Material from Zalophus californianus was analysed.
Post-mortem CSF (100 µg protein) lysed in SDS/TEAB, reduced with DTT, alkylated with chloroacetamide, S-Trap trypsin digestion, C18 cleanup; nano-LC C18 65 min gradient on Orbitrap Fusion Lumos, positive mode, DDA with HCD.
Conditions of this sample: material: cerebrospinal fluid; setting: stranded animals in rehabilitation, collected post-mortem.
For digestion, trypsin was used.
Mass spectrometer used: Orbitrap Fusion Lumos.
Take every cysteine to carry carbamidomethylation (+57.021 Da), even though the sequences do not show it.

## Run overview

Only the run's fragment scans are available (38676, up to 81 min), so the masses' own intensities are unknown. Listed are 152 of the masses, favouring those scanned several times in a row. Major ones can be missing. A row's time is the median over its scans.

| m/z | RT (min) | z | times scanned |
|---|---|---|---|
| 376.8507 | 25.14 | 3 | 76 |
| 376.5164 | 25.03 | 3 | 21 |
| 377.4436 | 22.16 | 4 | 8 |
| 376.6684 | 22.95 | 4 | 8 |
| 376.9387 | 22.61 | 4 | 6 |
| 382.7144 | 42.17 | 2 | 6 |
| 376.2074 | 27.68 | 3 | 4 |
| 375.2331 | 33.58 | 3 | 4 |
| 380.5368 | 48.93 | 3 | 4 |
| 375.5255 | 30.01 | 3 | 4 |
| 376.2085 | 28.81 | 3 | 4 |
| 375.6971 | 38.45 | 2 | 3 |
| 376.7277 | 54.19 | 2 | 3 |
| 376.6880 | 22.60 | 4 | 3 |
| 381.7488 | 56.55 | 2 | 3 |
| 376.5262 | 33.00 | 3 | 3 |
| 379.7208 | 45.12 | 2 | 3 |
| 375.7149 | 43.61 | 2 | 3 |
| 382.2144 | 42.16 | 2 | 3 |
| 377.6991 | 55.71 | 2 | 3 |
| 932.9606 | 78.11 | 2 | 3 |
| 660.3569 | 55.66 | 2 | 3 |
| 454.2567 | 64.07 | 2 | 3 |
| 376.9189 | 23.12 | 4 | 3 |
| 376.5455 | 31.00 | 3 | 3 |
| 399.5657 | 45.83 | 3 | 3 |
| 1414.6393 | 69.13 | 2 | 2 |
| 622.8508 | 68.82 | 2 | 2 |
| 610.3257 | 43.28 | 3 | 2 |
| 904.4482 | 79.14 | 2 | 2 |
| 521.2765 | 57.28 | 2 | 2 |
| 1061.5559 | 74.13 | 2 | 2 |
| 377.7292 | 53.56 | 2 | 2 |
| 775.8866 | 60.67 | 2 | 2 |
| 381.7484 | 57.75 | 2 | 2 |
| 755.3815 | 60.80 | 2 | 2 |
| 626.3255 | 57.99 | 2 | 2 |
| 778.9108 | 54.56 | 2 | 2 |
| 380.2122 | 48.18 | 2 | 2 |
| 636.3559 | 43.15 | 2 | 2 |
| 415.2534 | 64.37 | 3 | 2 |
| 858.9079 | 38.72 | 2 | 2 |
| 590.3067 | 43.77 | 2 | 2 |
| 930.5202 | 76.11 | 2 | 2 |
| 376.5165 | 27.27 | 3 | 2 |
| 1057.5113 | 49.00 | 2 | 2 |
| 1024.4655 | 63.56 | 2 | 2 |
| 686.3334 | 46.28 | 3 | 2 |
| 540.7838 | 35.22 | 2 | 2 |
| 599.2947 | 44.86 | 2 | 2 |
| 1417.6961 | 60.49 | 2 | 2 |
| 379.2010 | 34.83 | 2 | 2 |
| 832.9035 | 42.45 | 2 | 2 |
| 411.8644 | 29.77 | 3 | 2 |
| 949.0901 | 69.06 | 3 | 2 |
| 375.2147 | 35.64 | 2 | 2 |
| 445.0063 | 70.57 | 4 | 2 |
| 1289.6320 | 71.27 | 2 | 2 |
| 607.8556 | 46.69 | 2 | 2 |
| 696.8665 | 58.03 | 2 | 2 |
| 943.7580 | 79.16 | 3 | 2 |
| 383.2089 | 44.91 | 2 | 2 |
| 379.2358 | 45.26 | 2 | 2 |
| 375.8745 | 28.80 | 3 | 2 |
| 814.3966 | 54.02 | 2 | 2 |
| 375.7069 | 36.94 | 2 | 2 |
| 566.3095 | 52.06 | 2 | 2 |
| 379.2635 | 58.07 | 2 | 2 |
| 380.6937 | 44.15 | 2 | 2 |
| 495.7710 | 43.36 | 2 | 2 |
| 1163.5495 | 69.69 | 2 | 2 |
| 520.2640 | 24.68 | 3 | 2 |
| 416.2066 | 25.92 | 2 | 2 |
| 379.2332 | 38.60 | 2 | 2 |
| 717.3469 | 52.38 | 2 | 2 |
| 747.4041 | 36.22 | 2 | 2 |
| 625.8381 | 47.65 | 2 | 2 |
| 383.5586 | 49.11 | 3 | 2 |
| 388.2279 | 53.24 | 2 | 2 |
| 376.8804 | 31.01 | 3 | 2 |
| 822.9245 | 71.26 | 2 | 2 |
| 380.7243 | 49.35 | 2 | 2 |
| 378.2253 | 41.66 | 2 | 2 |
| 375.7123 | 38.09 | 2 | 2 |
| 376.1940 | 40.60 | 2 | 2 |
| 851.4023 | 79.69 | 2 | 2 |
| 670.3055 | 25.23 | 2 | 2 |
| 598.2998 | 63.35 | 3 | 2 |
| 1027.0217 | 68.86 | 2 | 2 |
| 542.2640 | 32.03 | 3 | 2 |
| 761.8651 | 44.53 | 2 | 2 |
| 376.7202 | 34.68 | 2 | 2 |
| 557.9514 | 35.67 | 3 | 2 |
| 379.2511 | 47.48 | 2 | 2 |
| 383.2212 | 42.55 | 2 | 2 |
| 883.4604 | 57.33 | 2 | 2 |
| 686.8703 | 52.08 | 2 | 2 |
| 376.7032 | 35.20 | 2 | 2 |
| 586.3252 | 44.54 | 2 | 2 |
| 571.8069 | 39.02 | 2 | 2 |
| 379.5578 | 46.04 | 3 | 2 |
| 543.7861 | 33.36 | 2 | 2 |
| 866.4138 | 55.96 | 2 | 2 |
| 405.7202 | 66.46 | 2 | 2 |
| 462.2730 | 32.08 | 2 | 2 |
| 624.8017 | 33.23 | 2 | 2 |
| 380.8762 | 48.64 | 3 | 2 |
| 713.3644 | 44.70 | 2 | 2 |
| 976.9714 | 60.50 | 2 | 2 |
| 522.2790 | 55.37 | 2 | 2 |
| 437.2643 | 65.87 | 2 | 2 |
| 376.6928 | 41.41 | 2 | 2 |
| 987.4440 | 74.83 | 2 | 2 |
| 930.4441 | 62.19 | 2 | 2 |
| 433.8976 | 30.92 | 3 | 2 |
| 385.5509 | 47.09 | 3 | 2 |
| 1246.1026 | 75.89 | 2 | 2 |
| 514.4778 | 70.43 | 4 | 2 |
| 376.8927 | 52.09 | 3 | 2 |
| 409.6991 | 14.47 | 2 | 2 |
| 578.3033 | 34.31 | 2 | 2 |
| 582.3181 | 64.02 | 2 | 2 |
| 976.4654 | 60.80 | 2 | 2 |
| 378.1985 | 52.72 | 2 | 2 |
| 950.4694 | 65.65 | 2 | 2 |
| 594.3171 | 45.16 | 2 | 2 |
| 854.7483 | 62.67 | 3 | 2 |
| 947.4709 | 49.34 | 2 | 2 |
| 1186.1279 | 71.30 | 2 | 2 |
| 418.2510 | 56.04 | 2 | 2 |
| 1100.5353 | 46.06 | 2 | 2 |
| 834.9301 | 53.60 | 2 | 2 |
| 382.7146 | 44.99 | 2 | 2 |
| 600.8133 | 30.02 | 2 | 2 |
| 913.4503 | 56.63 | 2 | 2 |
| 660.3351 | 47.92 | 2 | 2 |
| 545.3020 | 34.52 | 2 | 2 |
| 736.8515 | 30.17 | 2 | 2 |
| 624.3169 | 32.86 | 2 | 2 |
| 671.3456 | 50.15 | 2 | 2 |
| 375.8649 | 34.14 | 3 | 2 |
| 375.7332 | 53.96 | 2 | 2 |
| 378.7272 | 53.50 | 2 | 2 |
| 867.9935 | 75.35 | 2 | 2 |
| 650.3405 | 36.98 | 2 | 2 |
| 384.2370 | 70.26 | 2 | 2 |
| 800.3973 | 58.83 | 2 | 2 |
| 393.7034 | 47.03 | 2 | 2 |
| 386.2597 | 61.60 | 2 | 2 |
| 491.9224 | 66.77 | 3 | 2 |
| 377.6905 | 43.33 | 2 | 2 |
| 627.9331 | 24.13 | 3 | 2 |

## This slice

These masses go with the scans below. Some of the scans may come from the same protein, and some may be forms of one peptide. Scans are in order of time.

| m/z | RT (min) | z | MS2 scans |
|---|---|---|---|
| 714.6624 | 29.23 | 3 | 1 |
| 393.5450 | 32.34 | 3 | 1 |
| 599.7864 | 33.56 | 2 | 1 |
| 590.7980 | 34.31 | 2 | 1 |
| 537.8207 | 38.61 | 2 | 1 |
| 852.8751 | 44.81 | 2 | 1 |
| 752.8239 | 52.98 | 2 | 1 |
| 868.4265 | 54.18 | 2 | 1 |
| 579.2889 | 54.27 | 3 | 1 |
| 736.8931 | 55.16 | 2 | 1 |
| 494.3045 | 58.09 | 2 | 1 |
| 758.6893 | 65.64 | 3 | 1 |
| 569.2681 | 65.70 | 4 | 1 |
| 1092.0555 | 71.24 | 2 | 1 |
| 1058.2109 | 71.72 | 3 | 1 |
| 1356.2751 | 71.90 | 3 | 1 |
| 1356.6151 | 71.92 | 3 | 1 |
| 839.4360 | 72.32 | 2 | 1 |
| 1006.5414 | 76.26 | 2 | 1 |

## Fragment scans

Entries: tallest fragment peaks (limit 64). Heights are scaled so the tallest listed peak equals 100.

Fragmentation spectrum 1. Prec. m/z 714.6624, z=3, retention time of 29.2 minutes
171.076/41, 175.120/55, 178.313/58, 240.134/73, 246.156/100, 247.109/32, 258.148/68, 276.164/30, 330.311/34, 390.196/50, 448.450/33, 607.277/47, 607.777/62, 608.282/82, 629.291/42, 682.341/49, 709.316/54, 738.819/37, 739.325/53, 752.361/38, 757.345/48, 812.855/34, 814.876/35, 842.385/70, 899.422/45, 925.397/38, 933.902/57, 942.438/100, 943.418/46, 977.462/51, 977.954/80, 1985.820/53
What each peak is:
240.134 → b2-H2O
258.148 → b2
390.196 → y3
607.777 → y9 2+
608.282 → y9 2+ 13C
629.291 → b5
739.325 → b12 2+
757.345 → y12 2+
812.855 → b13 2+
925.397 → y7-H2O
933.902 → b15 2+
943.418 → y7
Assignment: KEQQDSPDDRN(+0.98)YFQNEK
Estimated confidence: 35%
Runners-up: KEQQDSPDDRNYFQNEK selected as M+1 (prob. 20%); KEQQDSPDDRNYFQ(+0.98)NEK (prob. 5%)

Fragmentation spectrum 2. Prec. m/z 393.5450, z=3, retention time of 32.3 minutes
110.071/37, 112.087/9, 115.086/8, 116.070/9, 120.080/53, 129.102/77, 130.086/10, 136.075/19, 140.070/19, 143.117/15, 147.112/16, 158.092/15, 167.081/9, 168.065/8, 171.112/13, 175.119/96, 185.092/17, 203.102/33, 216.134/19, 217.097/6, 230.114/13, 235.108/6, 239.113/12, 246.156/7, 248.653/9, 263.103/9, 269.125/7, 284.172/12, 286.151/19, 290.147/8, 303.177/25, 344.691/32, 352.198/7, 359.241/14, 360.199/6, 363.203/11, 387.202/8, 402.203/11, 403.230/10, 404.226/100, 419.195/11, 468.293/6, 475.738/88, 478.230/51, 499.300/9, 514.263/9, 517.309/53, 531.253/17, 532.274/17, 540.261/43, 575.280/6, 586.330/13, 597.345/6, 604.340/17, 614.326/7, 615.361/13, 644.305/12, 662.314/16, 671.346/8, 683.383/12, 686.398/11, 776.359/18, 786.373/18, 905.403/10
What each peak is:
112.087 → immonium R-NH3
120.080 → immonium F
158.092 → y1-NH3
167.081 → internal PS-H2O
175.119 → y1
185.092 → internal PS
216.134 → b2
230.114 → internal TQ
235.108 → internal FD-CO
263.103 → internal FD
286.151 → y2-NH3
303.177 → y2
363.203 → b3
387.202 → y3-NH3
404.226 → y3
478.230 → b4
499.300 → y4-H2O
517.309 → y4
575.280 → b5
586.330 → y5-H2O
604.340 → y5
644.305 → b6-H2O
662.314 → b6
683.383 → y6-H2O
Assignment: SKFDPSLTQR
Estimated confidence: 99%

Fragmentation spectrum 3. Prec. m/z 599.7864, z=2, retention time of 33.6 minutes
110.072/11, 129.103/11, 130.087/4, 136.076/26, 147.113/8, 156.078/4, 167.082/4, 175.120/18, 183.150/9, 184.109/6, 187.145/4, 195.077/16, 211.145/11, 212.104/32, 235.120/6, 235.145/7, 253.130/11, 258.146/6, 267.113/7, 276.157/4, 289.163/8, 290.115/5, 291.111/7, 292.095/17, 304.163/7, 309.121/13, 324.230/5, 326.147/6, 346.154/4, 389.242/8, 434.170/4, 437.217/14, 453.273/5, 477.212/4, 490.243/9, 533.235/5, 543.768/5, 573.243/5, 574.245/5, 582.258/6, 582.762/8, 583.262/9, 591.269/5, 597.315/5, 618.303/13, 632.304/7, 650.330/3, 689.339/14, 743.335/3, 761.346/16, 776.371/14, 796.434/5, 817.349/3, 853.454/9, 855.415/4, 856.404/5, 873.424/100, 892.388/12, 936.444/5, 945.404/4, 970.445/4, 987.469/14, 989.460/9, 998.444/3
What each peak is:
175.120 → y1
184.109 → a2
195.077 → b2-NH3
212.104 → b2
304.163 → y2
309.121 → b3-NH3
326.147 → b3
437.217 → y7 2+
490.243 → y3
591.269 → prec-NH3 2+
618.303 → y4
689.339 → y5
776.371 → y6
855.415 → y7-H2O
856.404 → y7-NH3
873.424 → y7
970.445 → y8-NH3
987.469 → y8
Assignment: NPNPSAQWER
Estimated confidence: 99%
Another precursor seems to contribute: GSYMEVEDNR (2+, m/z 600.26): y2 289.163, y4 533.235, y5 632.304, y6 761.346, y7 892.388

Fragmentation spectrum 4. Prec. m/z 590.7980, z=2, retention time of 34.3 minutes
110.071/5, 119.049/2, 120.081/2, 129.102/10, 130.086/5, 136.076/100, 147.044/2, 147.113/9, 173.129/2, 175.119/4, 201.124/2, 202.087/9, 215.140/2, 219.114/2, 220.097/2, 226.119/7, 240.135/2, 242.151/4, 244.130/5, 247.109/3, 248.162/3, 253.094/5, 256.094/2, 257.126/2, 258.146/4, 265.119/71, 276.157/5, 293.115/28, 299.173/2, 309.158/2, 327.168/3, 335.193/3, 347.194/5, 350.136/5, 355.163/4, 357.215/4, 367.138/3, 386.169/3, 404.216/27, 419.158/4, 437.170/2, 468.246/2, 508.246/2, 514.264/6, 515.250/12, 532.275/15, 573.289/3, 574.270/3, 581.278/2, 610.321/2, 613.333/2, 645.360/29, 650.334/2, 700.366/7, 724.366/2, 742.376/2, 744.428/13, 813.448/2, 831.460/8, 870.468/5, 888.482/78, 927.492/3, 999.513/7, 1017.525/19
What each peak is:
129.102 → y1-H2O
130.086 → y1-NH3
136.076 → immonium Y
147.113 → y1
226.119 → internal GSV-H2O
242.151 → internal LQ
244.130 → internal GSV
257.126 → internal QGA
258.146 → y2-H2O
265.119 → a2
276.157 → y2
293.115 → b2
299.173 → internal LQG
347.194 → y3
350.136 → b3
357.215 → internal GSVL
386.169 → internal QGAE
404.216 → y4
419.158 → b4-H2O
437.170 → b4
514.264 → y5-H2O
515.250 → y5-NH3
532.275 → y5
645.360 → y6
744.428 → y7
813.448 → y8-H2O
831.460 → y8
870.468 → y9-H2O
888.482 → y9
999.513 → y10-H2O
1017.525 → y10
Assignment: YEGSVLQGAEK
Estimated confidence: 99%

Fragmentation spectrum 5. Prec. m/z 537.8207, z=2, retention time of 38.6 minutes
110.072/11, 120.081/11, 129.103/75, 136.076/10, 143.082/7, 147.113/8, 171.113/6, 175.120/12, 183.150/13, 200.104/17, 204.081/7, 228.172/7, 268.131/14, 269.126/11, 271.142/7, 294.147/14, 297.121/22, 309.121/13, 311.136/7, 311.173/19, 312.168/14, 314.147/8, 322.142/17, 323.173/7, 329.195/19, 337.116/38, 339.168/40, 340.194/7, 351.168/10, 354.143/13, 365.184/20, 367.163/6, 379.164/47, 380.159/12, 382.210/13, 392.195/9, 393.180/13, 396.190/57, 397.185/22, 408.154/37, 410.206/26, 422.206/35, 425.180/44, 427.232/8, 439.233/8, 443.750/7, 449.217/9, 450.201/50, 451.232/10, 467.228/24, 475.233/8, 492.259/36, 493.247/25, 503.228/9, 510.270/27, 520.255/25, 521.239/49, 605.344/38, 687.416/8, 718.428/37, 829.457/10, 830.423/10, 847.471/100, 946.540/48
What each peak is:
136.076 → immonium Y
175.120 → y1
228.172 → b2
312.168 → y3-NH3
329.195 → y3
475.233 → y4-NH3
492.259 → y4
605.344 → y5
718.428 → y6
829.457 → y7-H2O
847.471 → y7
946.540 → y8
Assignment: KVEILYPGR
Estimated confidence: 99%

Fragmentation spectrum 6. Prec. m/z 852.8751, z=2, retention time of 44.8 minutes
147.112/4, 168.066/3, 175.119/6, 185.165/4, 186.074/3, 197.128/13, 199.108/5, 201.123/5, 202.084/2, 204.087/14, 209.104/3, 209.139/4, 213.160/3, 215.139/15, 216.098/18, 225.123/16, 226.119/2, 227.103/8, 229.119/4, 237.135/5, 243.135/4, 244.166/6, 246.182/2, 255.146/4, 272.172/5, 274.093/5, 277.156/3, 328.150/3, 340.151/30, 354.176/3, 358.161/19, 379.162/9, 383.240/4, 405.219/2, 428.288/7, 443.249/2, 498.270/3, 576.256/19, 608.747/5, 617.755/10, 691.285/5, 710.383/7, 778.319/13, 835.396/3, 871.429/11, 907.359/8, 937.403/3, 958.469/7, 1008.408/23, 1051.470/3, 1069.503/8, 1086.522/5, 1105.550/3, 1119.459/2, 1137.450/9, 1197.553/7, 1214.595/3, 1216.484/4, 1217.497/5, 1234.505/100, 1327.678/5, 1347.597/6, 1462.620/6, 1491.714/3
What each peak is:
175.119 → y1
199.108 → internal PE-CO
201.123 → internal ID-CO
215.139 → a2
225.123 → b2-H2O
227.103 → internal PE
229.119 → internal ID
243.135 → b2
255.146 → y2-NH3
272.172 → y2
328.150 → internal PET
340.151 → b3-H2O
358.161 → b3
576.256 → y5
608.747 → y11-H2O 2+
617.755 → y11 2+
691.285 → y6
778.319 → y7
907.359 → y8
1008.408 → y9
1137.450 → y10
1216.484 → y11-H2O
1217.497 → y11-H2O 13C
1234.505 → y11
1347.597 → y12
1462.620 → y13
Assignment: EIDLPETESDSGCPR
Estimated confidence: 99%

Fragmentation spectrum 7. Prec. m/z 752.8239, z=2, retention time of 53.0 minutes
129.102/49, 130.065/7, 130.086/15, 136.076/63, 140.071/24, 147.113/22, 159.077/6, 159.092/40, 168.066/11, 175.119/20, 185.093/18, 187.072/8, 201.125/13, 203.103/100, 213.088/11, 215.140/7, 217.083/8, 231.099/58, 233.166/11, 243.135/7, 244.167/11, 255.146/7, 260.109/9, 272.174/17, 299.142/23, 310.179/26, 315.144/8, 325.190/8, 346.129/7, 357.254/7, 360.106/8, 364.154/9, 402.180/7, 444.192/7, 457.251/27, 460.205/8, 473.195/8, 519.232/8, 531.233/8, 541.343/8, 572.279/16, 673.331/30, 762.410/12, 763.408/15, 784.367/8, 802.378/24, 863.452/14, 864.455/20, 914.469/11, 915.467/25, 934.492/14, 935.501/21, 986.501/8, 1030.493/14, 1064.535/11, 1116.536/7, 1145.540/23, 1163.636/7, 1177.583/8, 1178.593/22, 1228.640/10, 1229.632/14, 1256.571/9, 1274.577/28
What each peak is:
130.086 → y1-NH3
136.076 → immonium Y
147.113 → y1
203.103 → a2
213.088 → b2-H2O
231.099 → b2
310.179 → y2
346.129 → internal ETD
360.106 → internal EDD
364.154 → internal TDF
457.251 → y3
473.195 → internal EDDL
572.279 → y4
673.331 → y5
784.367 → y6-H2O
802.378 → y6
915.467 → y7
1030.493 → y8
1256.571 → y10-H2O
1274.577 → y10
Assignment: TEEDDLETDFYK
Estimated confidence: 99%

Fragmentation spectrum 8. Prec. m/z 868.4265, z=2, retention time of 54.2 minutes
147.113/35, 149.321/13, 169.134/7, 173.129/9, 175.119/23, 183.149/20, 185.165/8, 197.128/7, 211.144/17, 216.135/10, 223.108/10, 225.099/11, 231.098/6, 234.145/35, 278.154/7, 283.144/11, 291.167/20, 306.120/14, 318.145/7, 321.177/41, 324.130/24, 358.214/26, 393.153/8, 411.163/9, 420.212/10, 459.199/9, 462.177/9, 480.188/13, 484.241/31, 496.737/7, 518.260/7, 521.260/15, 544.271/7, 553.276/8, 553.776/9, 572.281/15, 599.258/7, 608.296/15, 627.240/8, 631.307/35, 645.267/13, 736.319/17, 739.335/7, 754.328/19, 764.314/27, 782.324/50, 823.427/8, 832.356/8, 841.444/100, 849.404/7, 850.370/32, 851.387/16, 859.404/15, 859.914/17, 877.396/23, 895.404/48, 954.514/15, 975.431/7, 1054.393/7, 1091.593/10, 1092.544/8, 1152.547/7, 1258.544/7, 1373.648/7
What each peak is:
147.113 → y1
183.149 → internal IP-CO
211.144 → internal IP
216.135 → y2-H2O
225.099 → internal HS
234.145 → y2
306.120 → b3-H2O
321.177 → y3
324.130 → b3
358.214 → internal PIF
393.153 → b4-H2O
411.163 → b4
459.199 → internal HSSF
480.188 → b5-H2O
484.241 → y4
496.737 → b9 2+
544.271 → b10-H2O 2+
553.276 → b10 2+
553.776 → b10 2+ 13C
631.307 → y5
645.267 → b6
754.328 → a7
764.314 → b7-H2O
782.324 → b7
823.427 → y7-H2O
841.444 → y7
859.914 → prec-NH3 2+
877.396 → b8-H2O
895.404 → b8
1091.593 → y9
Assignment: EGHSSFHIPIFYSSK
Estimated confidence: 99%

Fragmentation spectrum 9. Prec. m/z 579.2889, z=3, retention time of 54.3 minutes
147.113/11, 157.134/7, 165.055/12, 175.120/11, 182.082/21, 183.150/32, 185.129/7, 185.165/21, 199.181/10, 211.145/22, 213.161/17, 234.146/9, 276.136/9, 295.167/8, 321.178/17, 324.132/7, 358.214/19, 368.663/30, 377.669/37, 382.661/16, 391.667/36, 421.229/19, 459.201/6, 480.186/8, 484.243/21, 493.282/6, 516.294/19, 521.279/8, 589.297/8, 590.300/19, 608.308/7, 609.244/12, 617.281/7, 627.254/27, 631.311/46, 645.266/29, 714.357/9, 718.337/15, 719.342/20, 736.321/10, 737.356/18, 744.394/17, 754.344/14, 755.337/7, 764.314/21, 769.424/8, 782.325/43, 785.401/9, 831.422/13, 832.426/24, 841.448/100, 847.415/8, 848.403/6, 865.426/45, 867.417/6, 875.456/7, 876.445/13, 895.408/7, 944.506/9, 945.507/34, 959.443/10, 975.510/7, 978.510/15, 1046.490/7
Same neutral mass as scan 8, at another charge and at about the same time. The peaks in common include scan 8's b7, b8, y1, y2, y3, y4, y5 and y7.
What each peak is:
147.113 → y1
234.146 → y2
321.178 → y3
324.132 → b3
358.214 → internal PIF
382.661 → b7-H2O 2+
391.667 → b7 2+
421.229 → y7 2+
459.201 → internal HSSF
480.186 → b5-H2O
484.243 → y4
521.279 → internal PIFY
608.308 → internal PIFYS
627.254 → b6-H2O
631.311 → y5
645.266 → b6
744.394 → y6
764.314 → b7-H2O
782.325 → b7
841.448 → y7
867.417 → a8
895.408 → b8
Assignment: EGHSSFHIPIFYSSK
Estimated confidence: 99%

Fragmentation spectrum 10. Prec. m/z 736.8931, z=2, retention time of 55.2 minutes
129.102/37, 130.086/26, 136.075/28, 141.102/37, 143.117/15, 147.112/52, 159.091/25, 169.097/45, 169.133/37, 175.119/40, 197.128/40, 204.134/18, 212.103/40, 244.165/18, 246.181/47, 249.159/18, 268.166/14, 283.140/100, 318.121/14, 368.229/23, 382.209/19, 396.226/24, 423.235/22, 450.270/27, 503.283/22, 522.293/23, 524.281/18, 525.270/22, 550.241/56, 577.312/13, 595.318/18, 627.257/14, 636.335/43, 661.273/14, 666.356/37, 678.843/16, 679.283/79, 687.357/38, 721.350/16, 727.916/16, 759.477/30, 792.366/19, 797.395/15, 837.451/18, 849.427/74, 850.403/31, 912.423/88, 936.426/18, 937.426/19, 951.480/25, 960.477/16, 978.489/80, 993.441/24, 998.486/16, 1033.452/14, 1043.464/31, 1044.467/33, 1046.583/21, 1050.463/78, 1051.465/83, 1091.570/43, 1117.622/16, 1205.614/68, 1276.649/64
What each peak is:
129.102 → y1-H2O
130.086 → y1-NH3
147.112 → y1
169.133 → a2
197.128 → b2
246.181 → y2
268.166 → b3
283.140 → internal PAN
382.209 → b4
396.226 → internal PANL
522.293 → y4
525.270 → internal PANLE
636.335 → y5
678.843 → y12-NH3 2+
687.357 → y12 2+
721.350 → b7-NH3
837.451 → b8
951.480 → b9
960.477 → y8-H2O
978.489 → y8
1091.570 → y9
1205.614 → y10
1276.649 → y11
Assignment: VPANLENVNFEVK
Estimated confidence: 99%

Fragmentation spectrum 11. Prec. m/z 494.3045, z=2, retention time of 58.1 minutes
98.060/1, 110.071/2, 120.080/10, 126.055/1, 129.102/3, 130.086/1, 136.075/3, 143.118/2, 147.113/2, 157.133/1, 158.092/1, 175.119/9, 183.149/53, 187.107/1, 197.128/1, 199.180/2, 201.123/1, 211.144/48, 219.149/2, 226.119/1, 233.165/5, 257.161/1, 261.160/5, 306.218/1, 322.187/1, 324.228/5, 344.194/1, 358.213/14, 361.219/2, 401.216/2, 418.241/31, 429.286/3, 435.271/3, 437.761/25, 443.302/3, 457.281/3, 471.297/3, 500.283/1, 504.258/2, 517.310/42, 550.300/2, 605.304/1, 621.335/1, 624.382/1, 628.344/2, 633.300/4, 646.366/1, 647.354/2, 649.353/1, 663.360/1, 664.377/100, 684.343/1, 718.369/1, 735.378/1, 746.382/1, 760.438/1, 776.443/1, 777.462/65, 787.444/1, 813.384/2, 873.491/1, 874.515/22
What each peak is:
120.080 → immonium F
158.092 → y1-NH3
175.119 → y1
183.149 → a2
187.107 → internal SV
211.144 → b2
233.165 → internal LF-CO
257.161 → y2-NH3
261.160 → internal LF
306.218 → b3-H2O
324.228 → b3
344.194 → y3-NH3
358.213 → internal PLF
361.219 → y3
401.216 → y4-NH3
418.241 → y4
437.761 → y8 2+
443.302 → a4
457.281 → internal PLFV
471.297 → b4
500.283 → y5-NH3
517.310 → y5
646.366 → y6-H2O
647.354 → y6-NH3
664.377 → y6
760.438 → y7-NH3
777.462 → y7
874.515 → y8
Assignment: LPLFVGSVR
Estimated confidence: 99%
Another precursor seems to contribute: ARFEELNADLFR (3+, m/z 494.26): y2 322.187, y3 435.271, b4 504.258, y4 550.300, y5 621.335, b5 633.300, y6 735.378, b6 746.382

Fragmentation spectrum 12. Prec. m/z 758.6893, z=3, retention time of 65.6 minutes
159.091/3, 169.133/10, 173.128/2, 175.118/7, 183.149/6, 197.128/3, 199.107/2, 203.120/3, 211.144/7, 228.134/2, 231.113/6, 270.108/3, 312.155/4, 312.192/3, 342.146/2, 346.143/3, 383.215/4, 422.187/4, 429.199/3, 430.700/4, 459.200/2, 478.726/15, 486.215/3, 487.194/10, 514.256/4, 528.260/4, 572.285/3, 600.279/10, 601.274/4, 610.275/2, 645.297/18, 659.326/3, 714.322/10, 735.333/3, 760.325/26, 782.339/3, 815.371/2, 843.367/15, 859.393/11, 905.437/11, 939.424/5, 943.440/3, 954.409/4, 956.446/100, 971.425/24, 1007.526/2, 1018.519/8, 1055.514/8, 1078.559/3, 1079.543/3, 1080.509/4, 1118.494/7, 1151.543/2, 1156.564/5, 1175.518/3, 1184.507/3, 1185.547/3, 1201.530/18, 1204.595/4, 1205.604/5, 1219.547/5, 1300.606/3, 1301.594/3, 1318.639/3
What each peak is:
169.133 → internal VP-CO
175.118 → y1
197.128 → internal VP
228.134 → internal LN
312.155 → internal PVD
346.143 → internal VDM
383.215 → y3
422.187 → b7 2+
459.200 → a4
478.726 → y8 2+
486.215 → b8 2+
487.194 → b4
514.256 → y4
528.260 → y9 2+
572.285 → a5
600.279 → b5
601.274 → b10-H2O 2+
610.275 → b10 2+
645.297 → y5
714.322 → b6
760.325 → y6
815.371 → a7
843.367 → b7
859.393 → y7
939.424 → y8-NH3
956.446 → y8
971.425 → b8
1055.514 → y9
1118.494 → b9
1156.564 → y10
1201.530 → b10-H2O
1219.547 → b10
1300.606 → b11-H2O
1301.594 → b11-NH3
Assignment: DSFHLNEQFTVPVDMMHAR
Estimated confidence: 99%

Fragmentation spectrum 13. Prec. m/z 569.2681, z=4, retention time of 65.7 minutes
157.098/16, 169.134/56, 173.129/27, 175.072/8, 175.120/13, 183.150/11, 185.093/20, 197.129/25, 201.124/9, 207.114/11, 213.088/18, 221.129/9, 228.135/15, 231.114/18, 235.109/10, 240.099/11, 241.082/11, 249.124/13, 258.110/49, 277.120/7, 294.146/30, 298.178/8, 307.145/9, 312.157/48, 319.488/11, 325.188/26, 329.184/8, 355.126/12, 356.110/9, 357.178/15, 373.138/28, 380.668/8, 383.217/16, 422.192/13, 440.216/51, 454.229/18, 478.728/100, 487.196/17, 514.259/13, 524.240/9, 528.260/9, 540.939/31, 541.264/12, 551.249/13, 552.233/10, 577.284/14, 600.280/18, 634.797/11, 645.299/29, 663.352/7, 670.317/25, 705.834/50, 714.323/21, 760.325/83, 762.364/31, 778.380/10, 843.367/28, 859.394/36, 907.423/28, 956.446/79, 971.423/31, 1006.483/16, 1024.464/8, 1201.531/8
The same neutral mass as scan 12, at another charge and at about the same time. The peaks in common include scan 12's y3, y4, y5, y6, y7, y8, y8 2+ and y9 2+.
What each peak is:
175.072 → a2
175.120 → y1
298.178 → internal TVP
312.157 → internal PVD
319.488 → y8 3+
357.178 → internal LNE
380.668 → y6 2+
383.217 → y3
422.192 → b7 2+
478.728 → y8 2+
487.196 → b4
514.259 → y4
528.260 → y9 2+
600.280 → b5
645.299 → y5
714.323 → b6
760.325 → y6
843.367 → b7
859.394 → y7
956.446 → y8
971.423 → b8
1201.531 → b10-H2O
Assignment: DSFHLNEQFTVPVDMMHAR
Estimated confidence: 99%

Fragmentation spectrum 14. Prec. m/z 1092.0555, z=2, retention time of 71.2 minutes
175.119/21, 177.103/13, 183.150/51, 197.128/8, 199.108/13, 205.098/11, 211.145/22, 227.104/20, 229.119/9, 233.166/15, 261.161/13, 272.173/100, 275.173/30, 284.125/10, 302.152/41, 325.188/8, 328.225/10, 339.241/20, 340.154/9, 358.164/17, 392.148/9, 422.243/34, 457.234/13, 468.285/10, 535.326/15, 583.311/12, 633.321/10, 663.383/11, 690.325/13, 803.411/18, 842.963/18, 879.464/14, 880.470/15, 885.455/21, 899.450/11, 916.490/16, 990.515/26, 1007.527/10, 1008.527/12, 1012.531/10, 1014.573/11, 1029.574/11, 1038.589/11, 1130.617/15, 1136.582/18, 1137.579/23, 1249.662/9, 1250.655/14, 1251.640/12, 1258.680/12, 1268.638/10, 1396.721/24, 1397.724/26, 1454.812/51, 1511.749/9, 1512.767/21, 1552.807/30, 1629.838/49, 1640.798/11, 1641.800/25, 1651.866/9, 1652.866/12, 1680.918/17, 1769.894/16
What each peak is:
177.103 → a2
205.098 → b2
275.173 → y3
302.152 → b3
422.243 → y4
535.326 → y5
663.383 → y6
879.464 → y8
880.470 → y8 13C
990.515 → y9-NH3
1007.527 → y9
1008.527 → y9 13C
1136.582 → y10
1137.579 → y10 13C
1249.662 → y11
1396.721 → y12
1397.724 → y12 13C
1511.749 → y13
1640.798 → y14
Assignment: GFPIKEDFLEQSEQLFGAK
Estimated confidence: 99%

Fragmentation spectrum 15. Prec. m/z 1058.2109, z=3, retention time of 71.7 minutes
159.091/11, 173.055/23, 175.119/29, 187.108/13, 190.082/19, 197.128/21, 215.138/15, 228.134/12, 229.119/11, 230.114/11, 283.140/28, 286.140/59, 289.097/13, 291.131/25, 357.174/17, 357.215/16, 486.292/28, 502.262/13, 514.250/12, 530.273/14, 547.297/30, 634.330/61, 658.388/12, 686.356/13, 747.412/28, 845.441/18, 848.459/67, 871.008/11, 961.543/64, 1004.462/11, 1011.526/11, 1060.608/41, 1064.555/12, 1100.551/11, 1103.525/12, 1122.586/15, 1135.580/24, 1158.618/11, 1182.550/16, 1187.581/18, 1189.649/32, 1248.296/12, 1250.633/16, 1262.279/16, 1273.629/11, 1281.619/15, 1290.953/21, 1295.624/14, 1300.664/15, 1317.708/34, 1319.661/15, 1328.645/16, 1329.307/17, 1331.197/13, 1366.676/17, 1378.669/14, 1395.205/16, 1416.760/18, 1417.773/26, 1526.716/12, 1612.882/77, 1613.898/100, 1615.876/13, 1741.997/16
What each peak is:
173.055 → internal GD
175.119 → y1
197.128 → internal PV
215.138 → internal LT
228.134 → internal VQ
229.119 → internal VE
230.114 → internal QT
286.140 → b3
289.097 → internal CQ
357.174 → internal VQE
514.250 → b5
530.273 → y4-NH3
547.297 → y4
634.330 → y5
747.412 → y6
848.459 → y7
871.008 → y15 2+
961.543 → y8
1060.608 → y9
1189.649 → y10
1300.664 → y11-NH3
1317.708 → y11
1416.760 → y12
1417.773 → y12 13C
1612.882 → y14
1613.898 → y14 13C
Assignment: LGDVECQQTQCLKPVVQEVLTISPFQR
Estimated confidence: 99%

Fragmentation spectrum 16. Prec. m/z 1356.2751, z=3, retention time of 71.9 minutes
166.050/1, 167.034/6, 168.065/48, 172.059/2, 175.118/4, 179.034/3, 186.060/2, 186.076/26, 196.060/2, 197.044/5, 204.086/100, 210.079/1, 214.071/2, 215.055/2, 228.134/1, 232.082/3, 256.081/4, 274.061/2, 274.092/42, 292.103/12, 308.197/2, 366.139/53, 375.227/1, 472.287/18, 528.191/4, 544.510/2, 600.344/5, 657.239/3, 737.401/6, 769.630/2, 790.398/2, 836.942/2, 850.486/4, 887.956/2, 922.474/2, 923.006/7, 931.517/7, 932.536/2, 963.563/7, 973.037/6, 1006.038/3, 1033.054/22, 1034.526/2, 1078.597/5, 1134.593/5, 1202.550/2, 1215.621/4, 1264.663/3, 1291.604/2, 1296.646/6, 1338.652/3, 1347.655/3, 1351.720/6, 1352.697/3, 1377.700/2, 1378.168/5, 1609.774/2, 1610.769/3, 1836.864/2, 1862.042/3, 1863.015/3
What each peak is:
168.065 → ox HexNAc-2H2O
175.118 → y1
186.076 → ox HexNAc-H2O
204.086 → ox HexNAc
228.134 → y4-NH3 2+
274.092 → ox NeuAc-H2O
292.103 → ox NeuAc
366.139 → ox HexHexNAc
472.287 → y4
528.191 → ox Hex2HexNAc
600.344 → y5
657.239 → ox HexHexNAcNeuAc
737.401 → y6
850.486 → y7
931.517 → Y0 2+
963.563 → y8
1033.054 → Y1 2+
1078.597 → y9
1134.593 → Y2 2+
1215.621 → Y3 2+
1264.663 → y10
1296.646 → Y4 2+
1351.720 → y11
Assignment: VLAN(+2204.77)LSWDILHQPSLR
Estimated confidence: 90%

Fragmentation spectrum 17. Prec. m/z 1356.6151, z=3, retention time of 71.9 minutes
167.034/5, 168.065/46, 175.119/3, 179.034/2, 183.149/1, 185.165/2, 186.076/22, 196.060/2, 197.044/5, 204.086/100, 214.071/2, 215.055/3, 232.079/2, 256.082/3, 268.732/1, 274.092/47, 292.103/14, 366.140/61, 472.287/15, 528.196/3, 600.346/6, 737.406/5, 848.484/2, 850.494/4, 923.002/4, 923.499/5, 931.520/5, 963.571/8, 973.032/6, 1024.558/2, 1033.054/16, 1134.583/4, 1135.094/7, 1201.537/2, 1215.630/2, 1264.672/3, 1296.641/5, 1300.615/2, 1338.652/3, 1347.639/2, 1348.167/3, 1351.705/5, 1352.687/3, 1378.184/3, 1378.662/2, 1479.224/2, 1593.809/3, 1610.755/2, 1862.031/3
What each peak is:
168.065 → ox HexNAc-2H2O
175.119 → y1
185.165 → a2
186.076 → ox HexNAc-H2O
204.086 → ox HexNAc
274.092 → ox NeuAc-H2O
292.103 → ox NeuAc
366.140 → ox HexHexNAc
472.287 → y4
528.196 → ox Hex2HexNAc
600.346 → y5
737.406 → y6
850.494 → y7
931.520 → Y0 2+
963.571 → y8
1033.054 → Y1 2+
1215.630 → Y3 2+
1264.672 → y10
1296.641 → Y4 2+
1351.705 → y11
1862.031 → Y0
Assignment: VLAN(+2204.77)LSWDILHQPSLR selected as M+1
Estimated confidence: 90%

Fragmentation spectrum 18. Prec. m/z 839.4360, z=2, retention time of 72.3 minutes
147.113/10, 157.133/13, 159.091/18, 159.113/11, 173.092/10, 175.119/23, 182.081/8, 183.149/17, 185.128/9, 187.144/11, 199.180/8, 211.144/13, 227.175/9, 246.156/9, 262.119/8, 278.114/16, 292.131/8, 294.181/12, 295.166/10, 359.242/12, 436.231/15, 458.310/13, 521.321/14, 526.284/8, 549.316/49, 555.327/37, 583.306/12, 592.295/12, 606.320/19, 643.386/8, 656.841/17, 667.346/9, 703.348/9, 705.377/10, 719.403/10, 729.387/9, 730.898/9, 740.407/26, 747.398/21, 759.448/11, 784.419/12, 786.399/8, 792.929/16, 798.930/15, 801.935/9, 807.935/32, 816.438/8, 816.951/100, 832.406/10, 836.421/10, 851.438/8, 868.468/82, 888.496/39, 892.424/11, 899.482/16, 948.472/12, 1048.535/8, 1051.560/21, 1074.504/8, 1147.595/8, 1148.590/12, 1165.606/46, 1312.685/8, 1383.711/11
What each peak is:
157.133 → a2
182.081 → y1
185.128 → b2
295.166 → y2
436.231 → b4
521.321 → a5
526.284 → b9 2+
549.316 → b5
583.306 → b10 2+
656.841 → b11 2+
759.448 → b7
888.496 → b8
1051.560 → b9
1147.595 → b10-H2O
1165.606 → b10
1383.711 → b12
Assignment: ALNHLPLEYNFALY
Estimated confidence: 99%

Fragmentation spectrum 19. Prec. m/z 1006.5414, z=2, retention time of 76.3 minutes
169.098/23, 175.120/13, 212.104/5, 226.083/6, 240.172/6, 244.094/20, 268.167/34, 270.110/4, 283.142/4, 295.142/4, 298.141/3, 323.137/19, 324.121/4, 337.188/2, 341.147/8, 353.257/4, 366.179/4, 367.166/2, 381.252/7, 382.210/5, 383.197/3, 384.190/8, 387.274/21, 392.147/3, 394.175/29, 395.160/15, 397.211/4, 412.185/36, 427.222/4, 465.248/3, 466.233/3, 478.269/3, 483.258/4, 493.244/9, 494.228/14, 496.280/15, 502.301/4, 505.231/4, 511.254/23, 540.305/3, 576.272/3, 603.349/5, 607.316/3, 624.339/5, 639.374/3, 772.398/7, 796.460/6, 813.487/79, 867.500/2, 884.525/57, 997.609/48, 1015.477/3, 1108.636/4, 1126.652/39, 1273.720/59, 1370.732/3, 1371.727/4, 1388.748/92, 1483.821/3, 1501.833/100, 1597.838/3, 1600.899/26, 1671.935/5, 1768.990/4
What each peak is:
169.098 → internal PA
175.120 → y1
212.104 → internal NP
226.083 → b2-H2O
244.094 → b2
268.167 → internal PAV
283.142 → internal NPA
323.137 → b3-H2O
324.121 → b3-NH3
341.147 → b3
381.252 → internal PAVI
382.210 → internal NPAV
384.190 → a4
387.274 → y3
392.147 → internal DFE
394.175 → b4-H2O
395.160 → b4-NH3
412.185 → b4
427.222 → internal PITD
483.258 → a5
493.244 → b5-H2O
494.228 → b5-NH3
496.280 → internal PAVID
502.301 → y4
505.231 → internal IDFE
511.254 → b5
540.305 → internal PITDL
603.349 → y5
607.316 → b6-NH3
624.339 → b6
639.374 → internal PITDLV
796.460 → y7-NH3
813.487 → y7
867.500 → y8-NH3
884.525 → y8
997.609 → y9
1015.477 → b9
1108.636 → y10-H2O
1126.652 → y10
1273.720 → y11
1370.732 → y12-H2O
1371.727 → y12-NH3
1388.748 → y12
1483.821 → y13-H2O
1501.833 → y13
1600.899 → y14
1671.935 → y15
1768.990 → y16
Assignment: ENPAVIDFELAPITDLVR
Estimated confidence: 99%

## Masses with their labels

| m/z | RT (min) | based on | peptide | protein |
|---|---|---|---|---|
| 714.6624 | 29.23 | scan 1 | KEQQDSPDDRN(+0.98)YFQNEK (only a guess) | SERPINF2, if the peptide is right |
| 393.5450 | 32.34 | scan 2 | SKFDPSLTQR | SERPINF2 |
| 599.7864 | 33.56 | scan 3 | NPNPSAQWER | SERPINF2 |
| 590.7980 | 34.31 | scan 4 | YEGSVLQGAEK | Complement component C6 (A0A6J2DYP0) |
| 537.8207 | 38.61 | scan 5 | KVEILYPGR | Complement component C6 (A0A6J2DYP0) |
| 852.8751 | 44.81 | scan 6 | EIDLPETESDSGCPR | Complement component C6 (A0A6J2DYP0) |
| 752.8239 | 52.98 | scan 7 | TEEDDLETDFYK | Complement component C6 (A0A6J2DYP0) |
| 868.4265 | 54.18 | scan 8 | EGHSSFHIPIFYSSK | Complement component C6 (A0A6J2DYP0) |
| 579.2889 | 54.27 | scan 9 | EGHSSFHIPIFYSSK | Complement component C6 (A0A6J2DYP0) |
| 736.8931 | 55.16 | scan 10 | VPANLENVNFEVK | Complement component C6 (A0A6J2DYP0) |
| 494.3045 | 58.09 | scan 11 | LPLFVGSVR | SERPINF2 |
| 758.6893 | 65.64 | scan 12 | DSFHLNEQFTVPVDMMHAR | SERPINF2 |
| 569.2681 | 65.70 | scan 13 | DSFHLNEQFTVPVDMMHAR | SERPINF2 |
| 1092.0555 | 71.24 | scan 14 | GFPIKEDFLEQSEQLFGAK | SERPINF2 |
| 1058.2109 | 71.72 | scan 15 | LGDVECQQTQCLKPVVQEVLTISPFQR | Complement component C6 (A0A6J2DYP0) |
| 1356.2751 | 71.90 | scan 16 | VLAN(+2204.77)LSWDILHQPSLR | SERPINF2 |
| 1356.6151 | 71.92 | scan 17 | VLAN(+2204.77)LSWDILHQPSLR selected as M+1 | SERPINF2 |
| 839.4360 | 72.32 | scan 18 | ALNHLPLEYNFALY | Complement component C6 (A0A6J2DYP0) |
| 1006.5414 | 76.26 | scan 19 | ENPAVIDFELAPITDLVR | Complement component C6 (A0A6J2DYP0) |

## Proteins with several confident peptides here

- Scans 2, 3, 11, 12, 13, 14, 16 and 17: 6 peptides of Alpha-2-antiplasmin isoform X1 (SERPINF2, A0A6J2B382). These scans cover residues 268-286, 340-368, 410-425 and 523-541 of its 588 residues. Scan 1 may belong here too.
- Scans 4, 5, 6, 7, 8, 9, 10, 15, 18 and 19: 9 peptides of Complement component C6 (C6, A0A6J2DYP0). These scans cover residues 250-274, 292-306, 359-372, 447-457, 496-513, 650-664, 712-738 and 939-947 of its 950 residues.